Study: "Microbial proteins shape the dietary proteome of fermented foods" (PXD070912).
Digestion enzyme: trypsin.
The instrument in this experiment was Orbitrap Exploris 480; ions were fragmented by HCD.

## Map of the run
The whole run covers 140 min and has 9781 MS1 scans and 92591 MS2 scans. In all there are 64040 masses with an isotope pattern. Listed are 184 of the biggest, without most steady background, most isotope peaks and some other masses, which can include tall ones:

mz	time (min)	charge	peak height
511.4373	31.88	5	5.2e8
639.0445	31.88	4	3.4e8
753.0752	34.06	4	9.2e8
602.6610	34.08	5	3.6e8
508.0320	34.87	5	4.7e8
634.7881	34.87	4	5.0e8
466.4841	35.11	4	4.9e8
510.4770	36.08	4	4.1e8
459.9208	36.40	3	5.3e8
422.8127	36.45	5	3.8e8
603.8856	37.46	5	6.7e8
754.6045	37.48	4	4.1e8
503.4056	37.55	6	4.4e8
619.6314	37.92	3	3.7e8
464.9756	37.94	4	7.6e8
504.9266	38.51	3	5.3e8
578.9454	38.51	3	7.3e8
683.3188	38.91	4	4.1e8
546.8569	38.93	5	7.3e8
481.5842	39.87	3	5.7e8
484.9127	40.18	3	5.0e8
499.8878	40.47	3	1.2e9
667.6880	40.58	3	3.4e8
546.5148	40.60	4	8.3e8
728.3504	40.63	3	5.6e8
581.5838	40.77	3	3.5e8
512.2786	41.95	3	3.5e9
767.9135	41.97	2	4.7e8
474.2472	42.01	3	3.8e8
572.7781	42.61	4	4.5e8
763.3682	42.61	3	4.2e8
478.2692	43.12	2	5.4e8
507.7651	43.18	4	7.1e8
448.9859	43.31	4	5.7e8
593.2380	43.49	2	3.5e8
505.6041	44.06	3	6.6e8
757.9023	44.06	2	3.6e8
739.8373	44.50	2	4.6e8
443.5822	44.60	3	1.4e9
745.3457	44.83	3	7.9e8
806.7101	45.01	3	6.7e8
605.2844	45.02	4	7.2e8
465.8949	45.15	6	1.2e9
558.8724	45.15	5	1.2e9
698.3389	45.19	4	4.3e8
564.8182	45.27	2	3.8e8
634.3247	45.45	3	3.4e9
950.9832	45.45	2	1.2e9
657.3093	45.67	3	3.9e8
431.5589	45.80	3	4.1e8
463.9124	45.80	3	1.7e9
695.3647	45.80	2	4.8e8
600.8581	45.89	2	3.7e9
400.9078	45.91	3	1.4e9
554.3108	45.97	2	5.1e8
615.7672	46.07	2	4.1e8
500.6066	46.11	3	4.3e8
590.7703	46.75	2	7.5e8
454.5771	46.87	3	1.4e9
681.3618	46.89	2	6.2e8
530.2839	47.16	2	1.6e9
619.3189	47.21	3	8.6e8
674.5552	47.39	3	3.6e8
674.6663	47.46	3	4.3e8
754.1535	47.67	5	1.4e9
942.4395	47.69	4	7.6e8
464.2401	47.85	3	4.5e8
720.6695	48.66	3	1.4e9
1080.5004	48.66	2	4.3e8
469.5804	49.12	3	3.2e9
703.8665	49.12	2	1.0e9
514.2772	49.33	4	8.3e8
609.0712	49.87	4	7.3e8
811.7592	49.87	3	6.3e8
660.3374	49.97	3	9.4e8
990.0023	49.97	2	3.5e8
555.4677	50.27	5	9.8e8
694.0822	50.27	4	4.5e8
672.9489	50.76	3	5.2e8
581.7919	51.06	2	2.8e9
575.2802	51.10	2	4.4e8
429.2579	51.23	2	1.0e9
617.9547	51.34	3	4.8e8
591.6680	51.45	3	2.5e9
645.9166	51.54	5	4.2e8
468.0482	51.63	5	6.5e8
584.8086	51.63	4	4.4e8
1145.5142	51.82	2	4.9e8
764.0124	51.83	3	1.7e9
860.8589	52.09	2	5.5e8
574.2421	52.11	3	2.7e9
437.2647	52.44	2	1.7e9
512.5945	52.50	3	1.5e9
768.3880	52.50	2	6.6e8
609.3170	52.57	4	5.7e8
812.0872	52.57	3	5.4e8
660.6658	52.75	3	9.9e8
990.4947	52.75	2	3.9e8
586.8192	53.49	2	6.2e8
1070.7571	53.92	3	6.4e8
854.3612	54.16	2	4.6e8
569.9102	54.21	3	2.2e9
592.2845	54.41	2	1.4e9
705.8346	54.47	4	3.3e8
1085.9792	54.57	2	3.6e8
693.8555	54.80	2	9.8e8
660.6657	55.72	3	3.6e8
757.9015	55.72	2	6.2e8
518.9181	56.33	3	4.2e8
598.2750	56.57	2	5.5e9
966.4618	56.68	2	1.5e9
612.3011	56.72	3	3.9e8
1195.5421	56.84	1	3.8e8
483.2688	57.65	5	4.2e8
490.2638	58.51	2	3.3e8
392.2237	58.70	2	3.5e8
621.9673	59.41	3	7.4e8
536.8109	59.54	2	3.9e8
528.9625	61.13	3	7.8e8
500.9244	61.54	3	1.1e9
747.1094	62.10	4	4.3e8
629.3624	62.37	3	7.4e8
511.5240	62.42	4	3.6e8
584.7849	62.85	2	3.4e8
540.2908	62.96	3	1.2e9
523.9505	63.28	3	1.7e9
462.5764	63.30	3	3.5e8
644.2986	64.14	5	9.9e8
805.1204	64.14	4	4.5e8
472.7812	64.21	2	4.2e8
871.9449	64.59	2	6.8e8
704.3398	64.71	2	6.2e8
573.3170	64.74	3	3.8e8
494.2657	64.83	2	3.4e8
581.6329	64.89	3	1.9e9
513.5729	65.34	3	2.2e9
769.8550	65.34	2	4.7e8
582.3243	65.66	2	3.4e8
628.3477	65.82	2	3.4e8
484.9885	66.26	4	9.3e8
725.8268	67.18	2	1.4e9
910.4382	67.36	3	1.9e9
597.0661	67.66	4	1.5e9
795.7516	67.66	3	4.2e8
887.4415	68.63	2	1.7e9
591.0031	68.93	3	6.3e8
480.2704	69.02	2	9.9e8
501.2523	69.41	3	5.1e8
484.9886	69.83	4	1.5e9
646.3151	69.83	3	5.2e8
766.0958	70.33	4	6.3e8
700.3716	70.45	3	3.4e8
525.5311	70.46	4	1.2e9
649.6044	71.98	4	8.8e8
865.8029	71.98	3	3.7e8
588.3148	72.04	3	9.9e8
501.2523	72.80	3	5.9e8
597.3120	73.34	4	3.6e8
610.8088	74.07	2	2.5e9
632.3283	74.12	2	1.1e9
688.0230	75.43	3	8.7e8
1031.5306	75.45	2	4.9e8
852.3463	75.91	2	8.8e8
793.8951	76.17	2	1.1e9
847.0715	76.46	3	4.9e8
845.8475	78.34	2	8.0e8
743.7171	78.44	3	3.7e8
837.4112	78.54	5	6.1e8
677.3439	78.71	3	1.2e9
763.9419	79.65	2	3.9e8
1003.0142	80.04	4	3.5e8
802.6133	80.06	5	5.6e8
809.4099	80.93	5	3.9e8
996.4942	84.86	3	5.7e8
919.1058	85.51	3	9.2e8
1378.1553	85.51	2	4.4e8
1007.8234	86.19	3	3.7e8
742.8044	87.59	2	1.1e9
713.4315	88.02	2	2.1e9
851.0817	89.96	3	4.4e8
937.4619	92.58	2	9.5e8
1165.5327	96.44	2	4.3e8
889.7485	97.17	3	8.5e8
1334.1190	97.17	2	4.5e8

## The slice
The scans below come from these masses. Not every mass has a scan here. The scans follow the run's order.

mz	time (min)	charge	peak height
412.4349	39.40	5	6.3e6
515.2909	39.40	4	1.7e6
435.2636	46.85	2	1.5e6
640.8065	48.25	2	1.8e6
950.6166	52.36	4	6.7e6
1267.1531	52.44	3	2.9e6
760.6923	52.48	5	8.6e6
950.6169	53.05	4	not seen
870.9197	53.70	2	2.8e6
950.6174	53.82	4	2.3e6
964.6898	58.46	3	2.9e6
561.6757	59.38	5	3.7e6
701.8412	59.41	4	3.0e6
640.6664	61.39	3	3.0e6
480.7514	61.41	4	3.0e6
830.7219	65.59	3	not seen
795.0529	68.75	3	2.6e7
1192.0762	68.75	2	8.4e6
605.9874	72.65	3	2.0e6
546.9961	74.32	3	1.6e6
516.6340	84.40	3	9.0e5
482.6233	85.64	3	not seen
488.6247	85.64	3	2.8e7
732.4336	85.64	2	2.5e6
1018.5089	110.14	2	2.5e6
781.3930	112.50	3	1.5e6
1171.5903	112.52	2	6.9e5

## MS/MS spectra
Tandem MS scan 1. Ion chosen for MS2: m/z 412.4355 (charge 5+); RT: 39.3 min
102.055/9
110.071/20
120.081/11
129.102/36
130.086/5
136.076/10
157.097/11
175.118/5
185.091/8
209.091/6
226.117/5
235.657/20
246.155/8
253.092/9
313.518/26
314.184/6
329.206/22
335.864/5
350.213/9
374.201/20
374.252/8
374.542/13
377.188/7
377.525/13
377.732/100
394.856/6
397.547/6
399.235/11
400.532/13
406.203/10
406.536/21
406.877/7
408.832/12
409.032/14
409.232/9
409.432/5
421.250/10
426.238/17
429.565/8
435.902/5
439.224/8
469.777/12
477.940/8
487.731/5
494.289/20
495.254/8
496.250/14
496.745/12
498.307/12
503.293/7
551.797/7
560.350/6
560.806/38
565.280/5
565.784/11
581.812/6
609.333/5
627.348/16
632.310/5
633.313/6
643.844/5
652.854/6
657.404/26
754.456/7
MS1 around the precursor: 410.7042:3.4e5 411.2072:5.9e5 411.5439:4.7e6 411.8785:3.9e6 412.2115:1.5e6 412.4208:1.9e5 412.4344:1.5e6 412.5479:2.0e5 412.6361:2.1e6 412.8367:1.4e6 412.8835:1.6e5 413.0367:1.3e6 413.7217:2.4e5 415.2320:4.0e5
Sequence: LREVELKHDPSPPSVKAR
Posterior probability: 99%
Peak annotations: immonium E (102.055) | immonium H (110.071) | int PS-CO (157.097) | y1 (175.118) | int PS (185.091) | y2 (246.155) | int HD (253.092) | y9+++ (313.518) | y6++ (329.206) | b8+++ (335.864) | b9+++ (374.201) | y3 (374.252) | y7++ (377.732) | y11+++ (397.547) | b3 (399.235) | p-H2O^5 (408.832) | p-NH3^5 (409.032) | p-NH3^5 iso1 (409.232) | p-NH3^5 iso2 (409.432) | y8++ (421.250) | y9++ (469.777) | y13+++ (477.940) | b8-H2O++ (494.289) | b4 (498.307) | b8++ (503.293) | b9-H2O++ (551.797) | y5 (560.350) | b9++ (560.806) | b10++ (609.333) | b5 (627.348) | b11-H2O++ (643.844) | b11++ (652.854) | y6 (657.404) | y7 (754.456)

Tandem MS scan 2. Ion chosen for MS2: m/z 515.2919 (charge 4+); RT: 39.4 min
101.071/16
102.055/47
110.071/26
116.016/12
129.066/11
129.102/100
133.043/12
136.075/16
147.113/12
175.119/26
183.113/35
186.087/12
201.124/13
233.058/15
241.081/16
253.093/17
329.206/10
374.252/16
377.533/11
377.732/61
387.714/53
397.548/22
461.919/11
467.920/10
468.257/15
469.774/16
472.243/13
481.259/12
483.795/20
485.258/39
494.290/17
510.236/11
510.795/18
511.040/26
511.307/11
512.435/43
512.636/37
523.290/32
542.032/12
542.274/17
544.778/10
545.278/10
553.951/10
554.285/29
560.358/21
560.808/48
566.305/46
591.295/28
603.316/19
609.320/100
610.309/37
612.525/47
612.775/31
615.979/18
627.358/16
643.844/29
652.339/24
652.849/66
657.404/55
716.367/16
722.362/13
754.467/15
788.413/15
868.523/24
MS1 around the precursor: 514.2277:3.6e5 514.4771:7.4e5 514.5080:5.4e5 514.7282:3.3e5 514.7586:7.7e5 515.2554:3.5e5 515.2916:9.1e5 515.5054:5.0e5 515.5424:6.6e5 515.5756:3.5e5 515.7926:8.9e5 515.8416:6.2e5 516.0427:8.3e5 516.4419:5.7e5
Same neutral mass as scan 1, at another charge and at about the same time. Shared peaks include that scan's y1, y3, y5, y6, y6++, y7++, y9++ and y11+++.
Sequence: LREVELKHDPSPPSVKAR
Posterior probability: 90%
Peak annotations: immonium E (102.055) | immonium H (110.071) | y1 (175.119) | y6++ (329.206) | y3 (374.252) | y7++ (377.732) | y11+++ (397.548) | b12+++ (467.920) | b12+++ iso1 (468.257) | y9++ (469.774) | b8-H2O++ (494.290) | p-H2O++++ (510.795) | p-NH3++++ (511.040) | y5 (560.358) | b9++ (560.808) | b11-H2O++ (643.844) | b11++ (652.849) | y6 (657.404) | b7 (868.523)

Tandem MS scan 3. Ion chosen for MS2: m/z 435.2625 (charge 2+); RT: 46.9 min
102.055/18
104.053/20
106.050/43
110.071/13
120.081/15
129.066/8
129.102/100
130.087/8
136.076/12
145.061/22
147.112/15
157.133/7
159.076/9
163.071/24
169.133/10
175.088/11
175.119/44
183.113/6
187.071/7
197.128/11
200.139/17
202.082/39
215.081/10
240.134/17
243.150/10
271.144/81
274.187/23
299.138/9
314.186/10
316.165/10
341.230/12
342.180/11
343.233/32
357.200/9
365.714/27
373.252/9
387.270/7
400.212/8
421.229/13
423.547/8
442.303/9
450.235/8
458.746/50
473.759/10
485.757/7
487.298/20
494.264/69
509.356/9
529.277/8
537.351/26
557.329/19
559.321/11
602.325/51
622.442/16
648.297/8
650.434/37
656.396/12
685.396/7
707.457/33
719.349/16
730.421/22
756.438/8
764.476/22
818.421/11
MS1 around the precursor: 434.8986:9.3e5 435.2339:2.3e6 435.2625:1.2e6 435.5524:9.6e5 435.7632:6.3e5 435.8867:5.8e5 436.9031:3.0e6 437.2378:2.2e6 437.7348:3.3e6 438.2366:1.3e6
Sequence: LARPVLGGS
Posterior probability: 99%
Peak annotations: y1 (106.050) | y2-H2O (145.061) | a2 (157.133) | y2 (163.071) | y3-H2O (202.082) | b3 (341.230) | a5 (509.356) | b5 (537.351) | a6 (622.442) | b6 (650.434) | y7 (685.396) | b7 (707.457) | y8 (756.438) | b8 (764.476)

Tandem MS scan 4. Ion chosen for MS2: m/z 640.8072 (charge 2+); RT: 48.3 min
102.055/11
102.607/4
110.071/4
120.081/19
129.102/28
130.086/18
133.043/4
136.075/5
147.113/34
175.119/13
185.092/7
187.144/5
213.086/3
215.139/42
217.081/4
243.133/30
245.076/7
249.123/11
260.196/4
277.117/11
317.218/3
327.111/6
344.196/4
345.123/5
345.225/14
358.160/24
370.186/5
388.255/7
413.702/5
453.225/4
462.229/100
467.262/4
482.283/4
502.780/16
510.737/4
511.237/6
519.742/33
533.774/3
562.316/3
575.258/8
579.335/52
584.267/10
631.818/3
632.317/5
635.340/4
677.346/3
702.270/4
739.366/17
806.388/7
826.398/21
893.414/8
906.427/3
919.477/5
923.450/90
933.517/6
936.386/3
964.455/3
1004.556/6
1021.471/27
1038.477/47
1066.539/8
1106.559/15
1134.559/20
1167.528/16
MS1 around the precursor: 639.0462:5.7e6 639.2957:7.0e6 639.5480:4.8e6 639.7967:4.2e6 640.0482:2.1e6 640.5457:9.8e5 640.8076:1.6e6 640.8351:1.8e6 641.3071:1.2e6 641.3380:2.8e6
Sequence: IEDPSC[+57.0215]PHGIR
Posterior probability: 99%
Peak annotations: immonium E (102.055) | immonium H (110.071) | immonium C(cam) (133.043) | y1 (175.119) | int PS (185.092) | int DP (213.086) | a2 (215.139) | int ED-CO (217.081) | b2 (243.133) | int ED (245.076) | int PSC[+57.0215]-H2O (327.111) | int PSC[+57.0215] (345.123) | y3 (345.225) | b3 (358.160) | y6++ (370.186) | y7++ (413.702) | y8-H2O++ (453.225) | y8++ (462.229) | y4 (482.283) | y9-H2O++ (510.737) | y9++ (519.742) | y10-H2O++ (575.258) | y5 (579.335) | y10++ (584.267) | b6 (702.270) | y6 (739.366) | y7 (826.398) | y8-NH3 (906.427) | y8 (923.450) | b8 (936.386) | y9 (1038.477) | y10 (1167.528)

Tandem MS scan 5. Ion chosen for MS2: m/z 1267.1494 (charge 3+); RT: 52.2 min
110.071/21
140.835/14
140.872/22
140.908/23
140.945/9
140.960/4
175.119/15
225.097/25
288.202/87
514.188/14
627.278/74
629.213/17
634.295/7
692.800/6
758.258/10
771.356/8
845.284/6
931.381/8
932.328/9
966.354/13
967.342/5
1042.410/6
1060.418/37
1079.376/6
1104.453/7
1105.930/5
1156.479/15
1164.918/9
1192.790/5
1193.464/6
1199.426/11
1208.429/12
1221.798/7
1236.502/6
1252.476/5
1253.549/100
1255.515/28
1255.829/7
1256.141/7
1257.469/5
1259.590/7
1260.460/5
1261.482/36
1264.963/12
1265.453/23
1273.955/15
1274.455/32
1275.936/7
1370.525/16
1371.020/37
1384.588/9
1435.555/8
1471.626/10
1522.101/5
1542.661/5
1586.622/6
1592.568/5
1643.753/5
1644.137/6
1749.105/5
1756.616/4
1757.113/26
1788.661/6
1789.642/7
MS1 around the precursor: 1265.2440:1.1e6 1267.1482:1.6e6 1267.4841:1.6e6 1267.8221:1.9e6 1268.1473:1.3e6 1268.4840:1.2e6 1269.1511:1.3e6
Sequence: HSSSDDESSKPC[+57.0215]C[+57.0215]DLC[+57.0215]MC[+57.0215]TASMPPQC[+57.0215]HC[+57.0215]ADIR
Posterior probability: 99%
Peak annotations: immonium H (110.071) | y1 (175.119) | b2 (225.097) | y2 (288.202) | b5 (514.188) | y10++ (627.278) | b6 (629.213) | y5 (634.295) | y11++ (692.800) | b7 (758.258) | y6 (771.356) | b8 (845.284) | y7 (931.381) | b9 (932.328) | b10-H2O (1042.410) | b10 (1060.418) | y18++ (1104.453) | b20++ (1164.918) | b21-H2O++ (1199.426) | b21++ (1208.429) | y10 (1253.549) | p-NH3+++ (1261.482) | b22-H2O++ (1264.963) | b22-NH3++ (1265.453) | b22++ (1273.955) | b22++ iso1 (1274.455) | y22++ (1370.525) | b24++ (1371.020) | y11 (1384.588) | y12 (1471.626) | y13 (1542.661) | b14 (1592.568) | b30++ (1756.616)

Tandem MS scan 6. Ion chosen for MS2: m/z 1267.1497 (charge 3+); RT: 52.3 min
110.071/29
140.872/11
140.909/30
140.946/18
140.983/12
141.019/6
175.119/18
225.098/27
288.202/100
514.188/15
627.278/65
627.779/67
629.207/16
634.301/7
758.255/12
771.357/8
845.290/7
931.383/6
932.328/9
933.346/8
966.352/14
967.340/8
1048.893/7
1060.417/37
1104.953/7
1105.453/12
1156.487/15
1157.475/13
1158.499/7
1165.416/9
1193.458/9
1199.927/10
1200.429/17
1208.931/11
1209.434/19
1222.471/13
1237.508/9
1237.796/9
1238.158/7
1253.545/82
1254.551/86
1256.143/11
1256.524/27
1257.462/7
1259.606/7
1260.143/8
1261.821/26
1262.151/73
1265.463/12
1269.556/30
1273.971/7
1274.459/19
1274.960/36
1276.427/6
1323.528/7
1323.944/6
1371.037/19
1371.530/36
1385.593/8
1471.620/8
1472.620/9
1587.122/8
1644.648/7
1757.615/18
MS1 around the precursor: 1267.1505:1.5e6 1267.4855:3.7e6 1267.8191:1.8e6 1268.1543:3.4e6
Same precursor as scan 5 and at about the same time. Recurring here: scan 5's y1, y2, y5, y6, y7, y10, y10++ and y12.
Sequence: HSSSDDESSKPC[+57.0215]C[+57.0215]DLC[+57.0215]MC[+57.0215]TASMPPQC[+57.0215]HC[+57.0215]ADIR
Posterior probability: 99%
Peak annotations: immonium H (110.071) | y1 (175.119) | b2 (225.098) | y2 (288.202) | b5 (514.188) | y10++ (627.278) | y10++ iso1 (627.779) | b6 (629.207) | y5 (634.301) | b7 (758.255) | y6 (771.357) | b8 (845.290) | y7 (931.383) | b9 (932.328) | b16++ (933.346) | b10 (1060.417) | y9 (1156.487) | b11 (1157.475) | b21-NH3++ (1199.927) | b21-NH3++ iso1 (1200.429) | y10 (1253.545) | y10 iso1 (1254.551) | b22++ (1273.971) | y12 (1471.620) | y12 iso1 (1472.620)

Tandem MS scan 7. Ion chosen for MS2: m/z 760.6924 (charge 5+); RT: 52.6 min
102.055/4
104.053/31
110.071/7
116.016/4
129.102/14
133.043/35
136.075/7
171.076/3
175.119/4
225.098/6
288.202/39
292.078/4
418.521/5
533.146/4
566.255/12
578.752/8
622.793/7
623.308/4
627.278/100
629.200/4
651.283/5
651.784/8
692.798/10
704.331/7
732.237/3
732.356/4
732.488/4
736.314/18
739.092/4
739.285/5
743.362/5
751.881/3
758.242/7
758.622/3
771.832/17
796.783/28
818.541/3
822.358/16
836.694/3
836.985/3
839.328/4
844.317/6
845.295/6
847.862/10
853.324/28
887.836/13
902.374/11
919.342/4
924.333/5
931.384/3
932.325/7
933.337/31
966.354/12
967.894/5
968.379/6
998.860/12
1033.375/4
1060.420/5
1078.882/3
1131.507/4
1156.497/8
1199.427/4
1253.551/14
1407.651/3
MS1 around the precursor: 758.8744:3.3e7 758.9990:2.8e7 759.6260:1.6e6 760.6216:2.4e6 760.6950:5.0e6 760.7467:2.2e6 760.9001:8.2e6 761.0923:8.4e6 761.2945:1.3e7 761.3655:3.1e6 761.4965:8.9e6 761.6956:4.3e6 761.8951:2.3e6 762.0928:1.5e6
Same neutral mass as scan 5, at another charge and at about the same time. The peaks in common include scan 5's b9, b10, y1, y2, y7, y10, y10++ and y11++.
Sequence: HSSSDDESSKPC[+57.0215]C[+57.0215]DLC[+57.0215]MC[+57.0215]TASMPPQC[+57.0215]HC[+57.0215]ADIR
Posterior probability: 99%
Peak annotations: immonium E (102.055) | immonium M (104.053) | immonium H (110.071) | immonium C(cam) (133.043) | y1 (175.119) | b2 (225.098) | y2 (288.202) | int C[+57.0215]M (292.078) | y10+++ (418.521) | int PC[+57.0215]C[+57.0215]D (533.146) | y9++ (578.752) | y10++ (627.278) | y11++ (692.798) | y12++ (736.314) | y13++ (771.832) | b14++ (796.783) | y14++ (822.358) | b15-H2O++ (844.317) | b8 (845.295) | b15++ (853.324) | y15++ (902.374) | b16-H2O++ (924.333) | y7 (931.384) | b9 (932.325) | b16++ (933.337) | y16++ (967.894) | b17++ (998.860) | b10 (1060.420) | b18++ (1078.882) | y9 (1156.497) | b21-H2O++ (1199.427) | y10 (1253.551)

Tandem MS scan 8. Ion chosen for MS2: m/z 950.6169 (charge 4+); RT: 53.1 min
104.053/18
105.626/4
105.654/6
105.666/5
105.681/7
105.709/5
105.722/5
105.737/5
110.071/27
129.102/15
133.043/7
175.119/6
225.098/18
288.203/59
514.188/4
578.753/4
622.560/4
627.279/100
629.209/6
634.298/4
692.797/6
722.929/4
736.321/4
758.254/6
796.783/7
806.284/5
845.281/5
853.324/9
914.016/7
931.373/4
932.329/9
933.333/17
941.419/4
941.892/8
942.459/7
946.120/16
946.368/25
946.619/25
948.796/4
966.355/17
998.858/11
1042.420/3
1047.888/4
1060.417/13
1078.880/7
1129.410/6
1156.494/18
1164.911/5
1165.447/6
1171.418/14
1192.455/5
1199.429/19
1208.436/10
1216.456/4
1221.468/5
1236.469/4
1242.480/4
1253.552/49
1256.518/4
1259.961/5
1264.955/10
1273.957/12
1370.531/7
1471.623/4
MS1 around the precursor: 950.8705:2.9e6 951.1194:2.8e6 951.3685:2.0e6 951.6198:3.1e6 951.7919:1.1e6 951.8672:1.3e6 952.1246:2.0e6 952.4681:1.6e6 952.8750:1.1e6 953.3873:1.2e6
Same neutral mass as scan 6, in a different charge state. Recurring here: scan 6's y1, y2, y5, y7, y9, y10, y10++ and y12.
Sequence: HSSSDDESSKPC[+57.0215]C[+57.0215]DLC[+57.0215]MC[+57.0215]TASMPPQC[+57.0215]HC[+57.0215]ADIR
Posterior probability: 99%
Peak annotations: immonium M (104.053) | immonium H (110.071) | immonium C(cam) (133.043) | y1 (175.119) | b2 (225.098) | y2 (288.203) | b5 (514.188) | y9++ (578.753) | b16+++ (622.560) | y10++ (627.279) | b6 (629.209) | y5 (634.298) | y11++ (692.797) | y12++ (736.321) | b7 (758.254) | b14++ (796.783) | b8 (845.281) | b15++ (853.324) | y22+++ (914.016) | y7 (931.373) | b9 (932.329) | b16++ (933.333) | p-H2O++++ (946.120) | p-NH3++++ (946.368) | p-NH3++++ iso1 (946.619) | b17++ (998.858) | b10-H2O (1042.420) | b10 (1060.417) | b18++ (1078.880) | b19++ (1129.410) | y9 (1156.494) | b20++ (1164.911) | b30+++ (1171.418) | y30+++ (1192.455) | b21-H2O++ (1199.429) | b21++ (1208.436) | y31+++ (1221.468) | y10 (1253.552) | b22-H2O++ (1264.955) | b22++ (1273.957) | y22++ (1370.531) | y12 (1471.623)

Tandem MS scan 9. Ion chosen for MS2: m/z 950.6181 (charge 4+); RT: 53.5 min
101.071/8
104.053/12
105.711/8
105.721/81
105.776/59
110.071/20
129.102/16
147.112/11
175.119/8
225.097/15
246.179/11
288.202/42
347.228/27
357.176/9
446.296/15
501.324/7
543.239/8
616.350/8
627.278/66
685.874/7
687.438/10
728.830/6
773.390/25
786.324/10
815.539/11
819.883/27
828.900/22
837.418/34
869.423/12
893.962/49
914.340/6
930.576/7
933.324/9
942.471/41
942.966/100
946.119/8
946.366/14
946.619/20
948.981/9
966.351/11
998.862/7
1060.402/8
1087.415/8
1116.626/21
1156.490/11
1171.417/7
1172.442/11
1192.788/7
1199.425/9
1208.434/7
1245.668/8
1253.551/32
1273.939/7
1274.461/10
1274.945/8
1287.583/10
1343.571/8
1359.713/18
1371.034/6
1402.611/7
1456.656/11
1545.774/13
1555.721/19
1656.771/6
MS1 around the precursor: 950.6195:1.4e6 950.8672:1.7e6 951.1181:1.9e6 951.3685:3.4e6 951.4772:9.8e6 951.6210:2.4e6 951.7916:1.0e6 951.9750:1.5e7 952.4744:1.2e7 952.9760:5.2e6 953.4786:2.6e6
Same precursor as scan 8 and at about the same time. Recurring here: that scan's b21++, b22++, b30+++, y1, y2, y9, y10 and y10++.
Sequence: HSSSDDESSKPC[+57.0215]C[+57.0215]DLC[+57.0215]MC[+57.0215]TASMPPQC[+57.0215]HC[+57.0215]ADIR
Posterior probability: 90%
Peak annotations: immonium Q (101.071) | immonium M (104.053) | immonium H (110.071) | y1 (175.119) | b2 (225.097) | y2 (288.202) | y10++ (627.278) | b24+++ (914.340) | b16++ (933.324) | p-H2O++++ (946.119) | p-NH3++++ (946.366) | p-NH3++++ iso1 (946.619) | b17++ (998.862) | b10 (1060.402) | y9 (1156.490) | b30+++ (1171.417) | b21-H2O++ (1199.425) | b21++ (1208.434) | y10 (1253.551) | b22++ (1273.939)

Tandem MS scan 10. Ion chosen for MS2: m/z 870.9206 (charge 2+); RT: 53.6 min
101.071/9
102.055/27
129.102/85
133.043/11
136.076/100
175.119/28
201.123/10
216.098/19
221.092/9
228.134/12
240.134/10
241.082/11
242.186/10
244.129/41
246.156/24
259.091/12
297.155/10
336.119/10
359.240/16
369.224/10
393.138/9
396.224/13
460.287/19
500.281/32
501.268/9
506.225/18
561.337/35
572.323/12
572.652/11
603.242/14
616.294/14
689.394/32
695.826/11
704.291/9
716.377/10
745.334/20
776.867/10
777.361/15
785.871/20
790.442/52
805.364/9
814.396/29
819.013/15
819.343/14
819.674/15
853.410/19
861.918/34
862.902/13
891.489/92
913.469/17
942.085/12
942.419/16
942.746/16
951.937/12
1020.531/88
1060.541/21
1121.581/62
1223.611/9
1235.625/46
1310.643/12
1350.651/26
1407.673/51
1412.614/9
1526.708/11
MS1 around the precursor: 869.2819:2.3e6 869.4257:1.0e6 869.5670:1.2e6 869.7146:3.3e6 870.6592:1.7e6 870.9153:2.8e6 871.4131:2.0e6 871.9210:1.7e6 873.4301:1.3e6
Sequence: LGYGDNTETTQTTLAR
Posterior probability: 99%
Peak annotations: immonium Q (101.071) | immonium E (102.055) | immonium Y (136.076) | y1 (175.119) | int GY (221.092) | y2 (246.156) | int YGD (336.119) | y3 (359.240) | int GYGD (393.138) | y4 (460.287) | b5 (506.225) | y5 (561.337) | b6-NH3 (603.242) | y6 (689.394) | y13-NH3++ (695.826) | b7-NH3 (704.291) | y14-H2O++ (776.867) | y14-NH3++ (777.361) | y14++ (785.871) | y7 (790.442) | p-H2O++ (861.918) | y8 (891.489) | y9 (1020.531) | y10 (1121.581) | y11 (1235.625) | y12 (1350.651) | y13 (1407.673)
Probable co-eluting peptide: SQSESYFVDAQPQQK, 2+, precursor 871.40. Ions: b2 (216.098) | y4 (500.281) | y8 (913.469) | y9 (1060.541) | y10 (1223.611) | y11 (1310.643) | y13 (1526.708)

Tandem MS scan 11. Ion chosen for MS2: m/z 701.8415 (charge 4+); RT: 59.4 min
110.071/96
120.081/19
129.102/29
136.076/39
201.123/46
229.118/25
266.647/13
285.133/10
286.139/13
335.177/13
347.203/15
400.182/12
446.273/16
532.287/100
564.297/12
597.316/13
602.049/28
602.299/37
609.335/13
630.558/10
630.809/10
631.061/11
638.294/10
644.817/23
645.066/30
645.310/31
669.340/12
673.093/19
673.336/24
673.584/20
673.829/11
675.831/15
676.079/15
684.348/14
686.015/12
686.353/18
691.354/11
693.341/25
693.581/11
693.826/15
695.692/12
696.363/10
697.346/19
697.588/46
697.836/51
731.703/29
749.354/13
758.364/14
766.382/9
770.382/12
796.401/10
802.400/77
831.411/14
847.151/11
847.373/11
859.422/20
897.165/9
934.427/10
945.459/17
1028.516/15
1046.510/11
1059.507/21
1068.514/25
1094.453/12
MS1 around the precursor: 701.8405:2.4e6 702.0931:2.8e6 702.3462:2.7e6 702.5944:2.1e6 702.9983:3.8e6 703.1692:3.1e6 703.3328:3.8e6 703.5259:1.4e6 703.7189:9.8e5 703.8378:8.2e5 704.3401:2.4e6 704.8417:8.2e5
Sequence: DLGNPDHGENFARPILGGSSTHPYPR
Posterior probability: 90%
Peak annotations: immonium H (110.071) | immonium F (120.081) | immonium Y (136.076) | a2 (201.123) | b2 (229.118) | y4++ (266.647) | b3 (286.139) | y5++ (335.177) | b4 (400.182) | y4 (532.287) | y23++++ (630.558) | y23++++ iso1 (630.809) | y23++++ iso2 (631.061) | y24++++ (644.817) | y24++++ iso1 (645.066) | y5 (669.340) | y19+++ (686.015) | y19+++ iso1 (686.353) | y13++ (691.354) | p-H2O++++ (697.346) | p-NH3++++ (697.588) | p-NH3++++ iso1 (697.836) | y20+++ (731.703) | b22+++ (758.364) | y6 (770.382) | y22+++ (802.400) | y24+++ (859.422) | y19++ (1028.516) | b21-H2O++ (1059.507) | b21++ (1068.514)

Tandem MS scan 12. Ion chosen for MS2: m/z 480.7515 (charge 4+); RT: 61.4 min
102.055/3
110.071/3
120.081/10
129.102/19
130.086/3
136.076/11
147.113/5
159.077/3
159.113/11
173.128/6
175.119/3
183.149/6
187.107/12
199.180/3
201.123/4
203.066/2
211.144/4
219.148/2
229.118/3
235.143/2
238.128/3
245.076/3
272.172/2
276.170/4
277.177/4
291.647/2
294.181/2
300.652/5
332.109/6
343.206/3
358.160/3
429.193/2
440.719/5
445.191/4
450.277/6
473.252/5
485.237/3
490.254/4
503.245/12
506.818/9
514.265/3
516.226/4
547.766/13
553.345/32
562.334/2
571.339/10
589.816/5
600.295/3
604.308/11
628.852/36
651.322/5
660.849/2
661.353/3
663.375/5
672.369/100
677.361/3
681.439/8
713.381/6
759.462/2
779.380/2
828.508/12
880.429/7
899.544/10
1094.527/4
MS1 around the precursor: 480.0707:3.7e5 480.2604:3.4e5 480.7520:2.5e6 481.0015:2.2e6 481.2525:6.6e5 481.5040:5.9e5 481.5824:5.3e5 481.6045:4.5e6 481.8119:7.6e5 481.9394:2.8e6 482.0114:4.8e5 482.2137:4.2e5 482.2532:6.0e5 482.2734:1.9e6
Sequence: SKDTAPLIDVTQHGYFK
Posterior probability: 99%
Peak annotations: immonium H (110.071) | immonium F (120.081) | y1-H2O (129.102) | y1-NH3 (130.086) | immonium Y (136.076) | y1 (147.113) | y2-H2O (276.170) | b6-H2O++ (291.647) | y2 (294.181) | b6++ (300.652) | y7++ (440.719) | y12+++ (473.252) | b5-H2O (485.237) | y8++ (490.254) | b5 (503.245) | y4 (514.265) | y9++ (547.766) | b6 (600.295) | y10++ (604.308) | y5 (651.322) | y11++ (660.849) | y11++ iso1 (661.353) | b7 (713.381) | y6 (779.380) | y7 (880.429) | y9 (1094.527)
Probable co-eluting peptide: VSDELAFKPIAPR, 3+, precursor 481.60. Ions: y1 (175.119) | b2 (187.107) | y2 (272.172) | y3 (343.206) | y5 (553.345) | y6 (681.439) | y7 (828.508) | y8 (899.544)

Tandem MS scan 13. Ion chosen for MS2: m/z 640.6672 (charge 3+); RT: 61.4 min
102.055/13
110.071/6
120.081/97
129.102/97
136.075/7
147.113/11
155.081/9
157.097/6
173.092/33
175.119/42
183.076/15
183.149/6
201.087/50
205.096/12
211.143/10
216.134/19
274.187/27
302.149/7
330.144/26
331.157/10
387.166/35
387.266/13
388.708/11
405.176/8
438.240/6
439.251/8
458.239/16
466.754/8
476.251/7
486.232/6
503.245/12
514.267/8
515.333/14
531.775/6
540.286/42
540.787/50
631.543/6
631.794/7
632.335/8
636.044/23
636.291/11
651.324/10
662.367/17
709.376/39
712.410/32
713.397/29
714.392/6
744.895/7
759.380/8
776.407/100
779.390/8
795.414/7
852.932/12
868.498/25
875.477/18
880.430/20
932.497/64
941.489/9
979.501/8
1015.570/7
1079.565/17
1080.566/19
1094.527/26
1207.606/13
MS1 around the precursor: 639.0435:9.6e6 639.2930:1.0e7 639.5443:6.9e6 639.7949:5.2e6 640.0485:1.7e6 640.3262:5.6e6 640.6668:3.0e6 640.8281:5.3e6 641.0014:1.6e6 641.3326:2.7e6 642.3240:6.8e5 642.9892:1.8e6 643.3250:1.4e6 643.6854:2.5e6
The same neutral mass as scan 12, in a different charge state and at about the same time. The peaks in common include scan 12's b5, y1, y4, y5, y6, y7 and y9.
Sequence: SKDTAPLIDVTQHGYFK
Posterior probability: 99%
Peak annotations: immonium H (110.071) | immonium F (120.081) | y1-H2O (129.102) | immonium Y (136.075) | y1 (147.113) | b2 (216.134) | b3 (331.157) | int PLID (439.251) | b5 (503.245) | y4 (514.267) | y5 (651.324) | y12++ (709.376) | y13++ (744.895) | y6 (779.390) | y14++ (795.414) | y15++ (852.932) | y7 (880.430) | b9 (941.489) | y8 (979.501) | y9 (1094.527) | y10 (1207.606)
Probable co-eluting peptide: EAFGVNM[+15.9949]QIVR, 2+, precursor 640.33. Ions: y1 (175.119) | b2 (201.087) | y2 (274.187) | b4 (405.176) | y5 (662.367) | y6 (776.407) | y7 (875.477) | y8 (932.497) | y9 (1079.565)

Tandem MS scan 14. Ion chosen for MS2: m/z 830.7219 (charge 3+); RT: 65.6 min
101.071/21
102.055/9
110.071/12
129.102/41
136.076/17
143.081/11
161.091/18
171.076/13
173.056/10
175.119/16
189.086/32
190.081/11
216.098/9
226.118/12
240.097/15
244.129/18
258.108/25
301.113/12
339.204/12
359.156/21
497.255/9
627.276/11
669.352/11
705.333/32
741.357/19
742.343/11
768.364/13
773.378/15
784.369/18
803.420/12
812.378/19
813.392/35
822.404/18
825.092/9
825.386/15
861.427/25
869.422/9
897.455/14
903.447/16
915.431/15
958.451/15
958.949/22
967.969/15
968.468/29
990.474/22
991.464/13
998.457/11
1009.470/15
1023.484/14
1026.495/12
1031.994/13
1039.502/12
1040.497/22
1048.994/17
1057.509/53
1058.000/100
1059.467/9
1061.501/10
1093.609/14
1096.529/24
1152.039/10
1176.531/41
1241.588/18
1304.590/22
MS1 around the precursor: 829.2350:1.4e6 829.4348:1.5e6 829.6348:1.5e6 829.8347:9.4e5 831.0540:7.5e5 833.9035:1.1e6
Sequence: TSSTPTSGSGSWLSQELDATGHQR
Posterior probability: 90%
Peak annotations: immonium Q (101.071) | immonium E (102.055) | immonium H (110.071) | a2 (161.091) | b2-H2O (171.076) | y1 (175.119) | b2 (189.086) | b3-H2O (258.108) | b4-H2O (359.156) | y4 (497.255) | y7 (784.369) | y8 (897.455) | y18++ (958.451) | y18++ iso1 (958.949) | y9-NH3 (1009.470) | y9 (1026.495) | y20-NH3++ (1048.994) | y20++ (1057.509) | y11 (1241.588)

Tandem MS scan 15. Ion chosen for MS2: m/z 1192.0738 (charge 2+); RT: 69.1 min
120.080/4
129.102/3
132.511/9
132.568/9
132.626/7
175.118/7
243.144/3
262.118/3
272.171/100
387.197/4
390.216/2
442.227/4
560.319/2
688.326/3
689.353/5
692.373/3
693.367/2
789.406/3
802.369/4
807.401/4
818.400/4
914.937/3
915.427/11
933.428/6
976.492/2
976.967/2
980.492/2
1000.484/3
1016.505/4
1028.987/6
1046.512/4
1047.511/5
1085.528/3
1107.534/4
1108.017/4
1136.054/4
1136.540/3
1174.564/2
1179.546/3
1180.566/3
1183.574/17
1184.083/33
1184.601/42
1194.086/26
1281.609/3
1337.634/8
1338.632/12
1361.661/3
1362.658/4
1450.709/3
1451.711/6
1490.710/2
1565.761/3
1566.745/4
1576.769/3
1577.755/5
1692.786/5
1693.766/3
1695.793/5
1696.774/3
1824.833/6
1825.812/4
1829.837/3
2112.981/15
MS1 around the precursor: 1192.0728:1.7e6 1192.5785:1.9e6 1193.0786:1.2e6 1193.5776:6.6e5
Sequence: AVFNKEEDIGTYTINSVDDPR
Posterior probability: 99%
Peak annotations: immonium F (120.080) | y1 (175.118) | int NK (243.144) | int FN (262.118) | y2 (272.171) | y3 (387.197) | b5 (560.319) | y6 (688.326) | b6 (689.353) | y7 (802.369) | b7 (818.400) | b8-H2O (915.427) | b8 (933.428) | y9 (1016.505) | b9 (1046.512) | b9 iso1 (1047.511) | b10-H2O (1085.528) | y10 (1179.546) | p-NH3++ (1183.574) | p-NH3++ iso1 (1184.083) | y12 (1337.634) | y12 iso1 (1338.632) | y13 (1450.709) | y14 (1565.761) | b15 (1695.793)

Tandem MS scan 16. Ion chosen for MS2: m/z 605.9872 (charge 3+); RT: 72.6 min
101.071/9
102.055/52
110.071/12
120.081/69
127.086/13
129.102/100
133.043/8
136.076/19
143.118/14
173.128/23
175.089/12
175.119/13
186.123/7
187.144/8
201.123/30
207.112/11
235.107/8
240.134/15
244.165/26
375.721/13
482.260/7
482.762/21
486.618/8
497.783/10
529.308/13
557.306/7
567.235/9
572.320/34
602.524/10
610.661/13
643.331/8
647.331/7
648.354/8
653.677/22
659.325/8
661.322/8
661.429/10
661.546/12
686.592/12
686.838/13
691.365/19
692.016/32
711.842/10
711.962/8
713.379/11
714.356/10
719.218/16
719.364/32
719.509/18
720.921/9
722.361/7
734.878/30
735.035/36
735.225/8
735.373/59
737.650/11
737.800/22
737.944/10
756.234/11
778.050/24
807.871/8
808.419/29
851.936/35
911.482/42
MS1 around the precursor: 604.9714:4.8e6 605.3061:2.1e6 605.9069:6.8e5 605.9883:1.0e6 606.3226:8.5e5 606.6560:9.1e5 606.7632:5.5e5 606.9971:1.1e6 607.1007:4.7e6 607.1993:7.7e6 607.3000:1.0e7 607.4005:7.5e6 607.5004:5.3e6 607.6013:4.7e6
Sequence: ISFSGIDGKPEDVLNPK
Posterior probability: 90%
Peak annotations: immonium E (102.055) | immonium F (120.081) | y1-H2O (129.102) | a2 (173.128) | b2 (201.123) | y2 (244.165) | y13++ (691.365) | y14++ (734.878) | y15++ (808.419) | y16++ (851.936) | y8 (911.482)

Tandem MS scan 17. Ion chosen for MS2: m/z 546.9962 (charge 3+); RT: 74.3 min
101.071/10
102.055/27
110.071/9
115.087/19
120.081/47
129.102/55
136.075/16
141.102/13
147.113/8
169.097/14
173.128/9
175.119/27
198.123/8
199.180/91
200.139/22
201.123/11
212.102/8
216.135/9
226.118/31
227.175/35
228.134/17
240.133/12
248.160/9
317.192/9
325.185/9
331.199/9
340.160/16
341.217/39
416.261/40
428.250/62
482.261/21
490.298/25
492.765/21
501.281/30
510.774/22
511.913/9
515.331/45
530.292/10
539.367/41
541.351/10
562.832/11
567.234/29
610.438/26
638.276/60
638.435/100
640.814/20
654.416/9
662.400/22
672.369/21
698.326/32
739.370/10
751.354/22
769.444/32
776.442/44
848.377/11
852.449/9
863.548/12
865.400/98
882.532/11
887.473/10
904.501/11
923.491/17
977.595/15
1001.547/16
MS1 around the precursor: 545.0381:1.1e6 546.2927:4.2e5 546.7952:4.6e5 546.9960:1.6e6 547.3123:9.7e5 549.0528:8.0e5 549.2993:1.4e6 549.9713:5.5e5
Sequence: GRVLIVPQNFVVAAR
Posterior probability: 99%
Peak annotations: immonium Q (101.071) | immonium F (120.081) | y1 (175.119) | y3 (317.192) | int VPQ (325.185) | int PQN (340.160) | int VVAA (341.217) | y4 (416.261) | y9-NH3++ (492.765) | y9++ (501.281) | y5 (515.331) | b5 (539.367) | b10++ (562.832) | a6 (610.438) | b6 (638.435) | y6 (662.400) | y7 (776.442) | b8 (863.548) | y8-NH3 (887.473) | y8 (904.501) | b9 (977.595) | y9 (1001.547)

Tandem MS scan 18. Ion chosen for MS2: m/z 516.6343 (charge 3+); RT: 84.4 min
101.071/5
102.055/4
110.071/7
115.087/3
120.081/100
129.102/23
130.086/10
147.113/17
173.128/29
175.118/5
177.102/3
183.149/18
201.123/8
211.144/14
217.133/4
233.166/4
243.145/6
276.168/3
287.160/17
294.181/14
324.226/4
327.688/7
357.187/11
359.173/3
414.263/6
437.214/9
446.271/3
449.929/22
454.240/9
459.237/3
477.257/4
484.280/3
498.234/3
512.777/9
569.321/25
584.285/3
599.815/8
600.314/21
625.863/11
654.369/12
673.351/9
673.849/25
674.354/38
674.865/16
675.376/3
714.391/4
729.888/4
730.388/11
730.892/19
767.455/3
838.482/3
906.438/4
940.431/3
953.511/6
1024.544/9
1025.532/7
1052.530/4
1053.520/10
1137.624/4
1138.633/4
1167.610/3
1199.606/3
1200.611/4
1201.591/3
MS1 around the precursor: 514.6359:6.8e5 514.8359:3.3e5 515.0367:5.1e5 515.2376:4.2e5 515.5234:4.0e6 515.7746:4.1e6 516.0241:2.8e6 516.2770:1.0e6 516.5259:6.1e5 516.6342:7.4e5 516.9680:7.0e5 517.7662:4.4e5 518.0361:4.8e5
Sequence: TVPLLADAIHAAVTR
Posterior probability: 99%
Peak annotations: immonium H (110.071) | a2 (173.128) | y1 (175.118) | b2 (201.123) | y2 (276.168) | int PLL (324.226) | y6++ (327.688) | int DAIH (437.214) | y4 (446.271) | y13+++ (449.929) | y9++ (477.257) | y10++ (512.777) | y11++ (569.321) | y12++ (625.863) | y6 (654.369) | y7 (767.455) | y8 (838.482) | y9 (953.511) | y10 (1024.544) | y11 (1137.624) | y11 iso1 (1138.633)

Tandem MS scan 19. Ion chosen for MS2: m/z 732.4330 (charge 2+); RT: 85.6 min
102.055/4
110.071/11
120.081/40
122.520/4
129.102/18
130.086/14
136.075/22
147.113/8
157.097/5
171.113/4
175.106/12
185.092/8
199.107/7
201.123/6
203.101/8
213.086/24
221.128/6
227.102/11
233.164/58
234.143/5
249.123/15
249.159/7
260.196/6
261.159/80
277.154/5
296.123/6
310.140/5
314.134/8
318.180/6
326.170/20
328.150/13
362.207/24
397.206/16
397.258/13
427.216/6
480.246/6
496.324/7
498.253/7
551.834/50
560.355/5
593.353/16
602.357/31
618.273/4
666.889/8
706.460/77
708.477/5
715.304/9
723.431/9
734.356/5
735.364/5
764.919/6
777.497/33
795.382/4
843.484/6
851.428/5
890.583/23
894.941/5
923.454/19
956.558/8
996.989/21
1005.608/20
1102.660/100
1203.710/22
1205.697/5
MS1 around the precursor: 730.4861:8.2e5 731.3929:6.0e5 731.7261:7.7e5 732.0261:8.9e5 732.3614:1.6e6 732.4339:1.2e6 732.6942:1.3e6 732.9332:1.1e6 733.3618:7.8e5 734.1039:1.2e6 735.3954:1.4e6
Sequence: IFTPDLAPIVHLK
Posterior probability: 99%
Peak annotations: immonium H (110.071) | immonium F (120.081) | y1-H2O (129.102) | y1-NH3 (130.086) | y1 (147.113) | int TP-CO (171.113) | int PD-CO (185.092) | int TP (199.107) | int PD (213.086) | int FT-CO (221.128) | a2 (233.164) | int FT (249.123) | y2 (260.196) | b2 (261.159) | int TPD-H2O (296.123) | int TPD (314.134) | int PDL (326.170) | b3 (362.207) | int PDLA (397.206) | y3 (397.258) | int TPDL (427.216) | y4 (496.324) | y10++ (551.834) | int PIVHL (560.355) | y11-H2O++ (593.353) | y11++ (602.357) | y12-H2O++ (666.889) | y6 (706.460) | p-H2O++ (723.431) | y7 (777.497) | y8 (890.583) | y9 (1005.608) | y10 (1102.660) | y11 (1203.710)

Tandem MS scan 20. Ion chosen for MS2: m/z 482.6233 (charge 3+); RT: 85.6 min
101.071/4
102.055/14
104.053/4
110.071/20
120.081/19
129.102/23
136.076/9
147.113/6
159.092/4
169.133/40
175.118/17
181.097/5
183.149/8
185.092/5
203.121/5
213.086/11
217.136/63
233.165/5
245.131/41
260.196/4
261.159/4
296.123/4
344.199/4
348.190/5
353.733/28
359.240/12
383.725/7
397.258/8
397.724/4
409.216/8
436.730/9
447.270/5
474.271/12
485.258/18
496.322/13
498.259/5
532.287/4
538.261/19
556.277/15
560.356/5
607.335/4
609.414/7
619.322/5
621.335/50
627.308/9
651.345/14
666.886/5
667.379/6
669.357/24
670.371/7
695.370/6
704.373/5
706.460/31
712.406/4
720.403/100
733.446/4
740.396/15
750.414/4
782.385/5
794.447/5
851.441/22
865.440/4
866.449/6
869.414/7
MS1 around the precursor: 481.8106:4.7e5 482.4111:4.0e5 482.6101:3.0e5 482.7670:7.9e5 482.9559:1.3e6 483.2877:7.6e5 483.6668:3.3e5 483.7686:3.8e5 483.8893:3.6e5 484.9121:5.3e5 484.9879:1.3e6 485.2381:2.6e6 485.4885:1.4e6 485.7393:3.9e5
Compared with scan 19, this peptide measures about 18.00 Da lighter. Recurring here: scan 19's b2, y1, y2, y3, y4 and y6. Moved by the same mass: scan 19's b3 to 344.199.
Sequence: IFT[-18.0106]PDLAPIVHLK
Posterior probability: 60%
Other possibilities: IFTPD[-18.0106]LAPIVHLK - 25%
These differ only in where the modification sits.
Peak annotations, taking the likeliest candidate: immonium H (110.071) | immonium F (120.081) | y1-H2O (129.102) | y1 (147.113) | a2 (233.165) | y2 (260.196) | b2 (261.159) | int T[-18.0106]PD (296.123) | b3 (344.199) | y6++ (353.733) | y3 (397.258) | int PIVH (447.270) | y4 (496.322) | b5-H2O (538.261) | b5 (556.277) | int PIVHL (560.356) | y5 (609.414) | b6-H2O (651.345) | y12++ (666.886) | b6 (669.357) | y6 (706.460) | a7 (712.406) | b7 (740.396)

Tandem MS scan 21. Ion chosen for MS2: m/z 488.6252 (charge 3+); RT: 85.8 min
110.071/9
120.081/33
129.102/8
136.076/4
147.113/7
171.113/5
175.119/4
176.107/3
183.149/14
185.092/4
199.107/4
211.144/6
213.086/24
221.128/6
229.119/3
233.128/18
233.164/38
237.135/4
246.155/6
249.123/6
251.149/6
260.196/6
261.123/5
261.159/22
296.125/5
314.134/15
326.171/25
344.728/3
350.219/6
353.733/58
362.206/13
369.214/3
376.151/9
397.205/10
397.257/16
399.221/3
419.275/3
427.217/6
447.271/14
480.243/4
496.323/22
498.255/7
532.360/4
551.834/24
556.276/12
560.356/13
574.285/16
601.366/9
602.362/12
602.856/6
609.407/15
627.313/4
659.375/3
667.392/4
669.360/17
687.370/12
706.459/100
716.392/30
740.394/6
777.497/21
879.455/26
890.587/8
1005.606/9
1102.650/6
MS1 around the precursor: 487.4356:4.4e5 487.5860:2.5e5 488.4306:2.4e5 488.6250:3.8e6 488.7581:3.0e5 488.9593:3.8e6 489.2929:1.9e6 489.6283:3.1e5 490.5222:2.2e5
Same neutral mass as scan 19, in a different charge state and at about the same time. Recurring here: that scan's y4, y6, y7, y8, y9, y10, y10++ and y11++.
Sequence: IFTPDLAPIVHLK
Posterior probability: 99%
Peak annotations: immonium H (110.071) | immonium F (120.081) | y1-H2O (129.102) | y1 (147.113) | int TP-CO (171.113) | int PI-CO (183.149) | int PD-CO (185.092) | int TP (199.107) | int PI (211.144) | int PD (213.086) | int FT-CO (221.128) | int DL (229.119) | a2 (233.164) | int VH (237.135) | int FT (249.123) | int HL (251.149) | y2 (260.196) | b2 (261.159) | int TPD-H2O (296.125) | int TPD (314.134) | int PDL (326.171) | int IVH (350.219) | y6++ (353.733) | b3 (362.206) | int PDLA (397.205) | y3 (397.257) | int TPDL (427.217) | int PIVH (447.271) | y4 (496.323) | y10++ (551.834) | b5-H2O (556.276) | int PIVHL (560.356) | b5 (574.285) | y11++ (602.362) | y5 (609.407) | b12++ (659.375) | b6-H2O (669.360) | b6 (687.370) | y6 (706.459) | b7-H2O (740.394) | y7 (777.497) | y8 (890.587) | y9 (1005.606) | y10 (1102.650)

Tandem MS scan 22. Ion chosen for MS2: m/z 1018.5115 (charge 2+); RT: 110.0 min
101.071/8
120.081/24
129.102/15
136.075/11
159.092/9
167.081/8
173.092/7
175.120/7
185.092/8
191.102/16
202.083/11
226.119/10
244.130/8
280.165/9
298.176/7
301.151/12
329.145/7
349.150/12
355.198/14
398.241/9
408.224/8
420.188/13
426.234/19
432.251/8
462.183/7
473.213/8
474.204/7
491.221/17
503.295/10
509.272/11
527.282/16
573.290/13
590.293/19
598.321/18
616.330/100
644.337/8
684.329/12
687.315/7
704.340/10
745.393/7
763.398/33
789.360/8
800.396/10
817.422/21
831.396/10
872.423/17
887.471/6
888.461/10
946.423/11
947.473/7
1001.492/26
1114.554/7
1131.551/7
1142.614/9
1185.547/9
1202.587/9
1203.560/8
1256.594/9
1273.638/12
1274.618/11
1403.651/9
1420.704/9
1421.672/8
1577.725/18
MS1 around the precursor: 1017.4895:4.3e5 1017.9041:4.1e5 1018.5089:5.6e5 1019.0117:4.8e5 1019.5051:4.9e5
Sequence: C[+39.9949]TVFPLVQNQKYEEVAK
Posterior probability: 25%
Other possibilities: VEGMNSLMSEVAVVSAREK - 10%
The evidence is split between these peptides.
Peak annotations, taking the likeliest candidate: immonium Q (101.071) | immonium F (120.081) | y1-H2O (129.102) | immonium Y (136.075) | b7 (800.396) | y15-H2O++ (887.471)

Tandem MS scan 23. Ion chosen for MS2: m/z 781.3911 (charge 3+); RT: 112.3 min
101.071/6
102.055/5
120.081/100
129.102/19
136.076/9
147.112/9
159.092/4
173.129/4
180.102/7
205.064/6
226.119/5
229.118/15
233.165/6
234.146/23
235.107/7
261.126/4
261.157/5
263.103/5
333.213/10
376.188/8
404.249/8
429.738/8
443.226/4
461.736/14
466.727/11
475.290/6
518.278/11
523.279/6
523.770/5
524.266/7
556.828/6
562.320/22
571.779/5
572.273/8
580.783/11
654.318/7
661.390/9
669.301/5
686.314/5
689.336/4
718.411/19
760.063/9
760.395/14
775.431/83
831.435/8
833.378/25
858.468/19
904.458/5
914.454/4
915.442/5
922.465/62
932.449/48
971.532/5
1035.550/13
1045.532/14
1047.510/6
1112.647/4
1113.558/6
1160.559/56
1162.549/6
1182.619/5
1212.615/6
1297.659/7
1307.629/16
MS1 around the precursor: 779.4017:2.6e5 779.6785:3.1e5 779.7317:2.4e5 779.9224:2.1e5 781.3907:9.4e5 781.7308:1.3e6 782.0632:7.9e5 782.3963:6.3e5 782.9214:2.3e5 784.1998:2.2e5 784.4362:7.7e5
Sequence: IREHTGEVLFPVMFSGM[+15.9949]TFK
Posterior probability: 90%
Peak annotations: immonium E (102.055) | immonium F (120.081) | y1-H2O (129.102) | y1 (147.112) | int GM[+15.9949] (205.064) | int EV (229.118) | int LF-CO (233.165) | int FS (235.107) | int LF (261.157) | b8++ (461.736) | b9++ (518.278) | y10-H2O++ (571.779) | y10-NH3++ (572.273) | y10++ (580.783) | y11++ (654.318) | y6-NH3 (669.301) | y6 (686.314) | y13++ (760.395) | y7 (833.378) | b8-H2O (904.458) | b8 (922.465) | b9 (1035.550) | y10 (1160.559) | b10 (1182.619) | y11 (1307.629)

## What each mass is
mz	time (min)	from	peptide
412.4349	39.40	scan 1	LREVELKHDPSPPSVKAR
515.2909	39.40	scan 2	LREVELKHDPSPPSVKAR
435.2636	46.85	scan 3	LARPVLGGS
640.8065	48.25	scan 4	IEDPSC[+57.0215]PHGIR
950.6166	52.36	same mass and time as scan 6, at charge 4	HSSSDDESSKPC[+57.0215]C[+57.0215]DLC[+57.0215]MC[+57.0215]TASMPPQC[+57.0215]HC[+57.0215]ADIR
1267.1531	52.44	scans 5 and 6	HSSSDDESSKPC[+57.0215]C[+57.0215]DLC[+57.0215]MC[+57.0215]TASMPPQC[+57.0215]HC[+57.0215]ADIR
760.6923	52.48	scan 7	HSSSDDESSKPC[+57.0215]C[+57.0215]DLC[+57.0215]MC[+57.0215]TASMPPQC[+57.0215]HC[+57.0215]ADIR
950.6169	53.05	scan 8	HSSSDDESSKPC[+57.0215]C[+57.0215]DLC[+57.0215]MC[+57.0215]TASMPPQC[+57.0215]HC[+57.0215]ADIR
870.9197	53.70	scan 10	LGYGDNTETTQTTLAR
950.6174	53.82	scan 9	HSSSDDESSKPC[+57.0215]C[+57.0215]DLC[+57.0215]MC[+57.0215]TASMPPQC[+57.0215]HC[+57.0215]ADIR
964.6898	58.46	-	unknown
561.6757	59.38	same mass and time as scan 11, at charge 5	DLGNPDHGENFARPILGGSSTHPYPR
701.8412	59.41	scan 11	DLGNPDHGENFARPILGGSSTHPYPR
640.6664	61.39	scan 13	SKDTAPLIDVTQHGYFK
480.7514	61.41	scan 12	SKDTAPLIDVTQHGYFK
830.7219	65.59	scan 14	TSSTPTSGSGSWLSQELDATGHQR
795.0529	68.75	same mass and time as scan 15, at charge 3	AVFNKEEDIGTYTINSVDDPR
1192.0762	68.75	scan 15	AVFNKEEDIGTYTINSVDDPR
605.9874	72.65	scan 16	ISFSGIDGKPEDVLNPK
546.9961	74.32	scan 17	GRVLIVPQNFVVAAR
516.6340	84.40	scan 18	TVPLLADAIHAAVTR
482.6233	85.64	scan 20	IFT[-18.0106]PDLAPIVHLK (site uncertain)
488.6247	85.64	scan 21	IFTPDLAPIVHLK
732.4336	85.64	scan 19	IFTPDLAPIVHLK
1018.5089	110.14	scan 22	C[+39.9949]TVFPLVQNQKYEEVAK (only a guess)
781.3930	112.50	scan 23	IREHTGEVLFPVMFSGM[+15.9949]TFK
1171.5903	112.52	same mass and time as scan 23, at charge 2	IREHTGEVLFPVMFSGM[+15.9949]TFK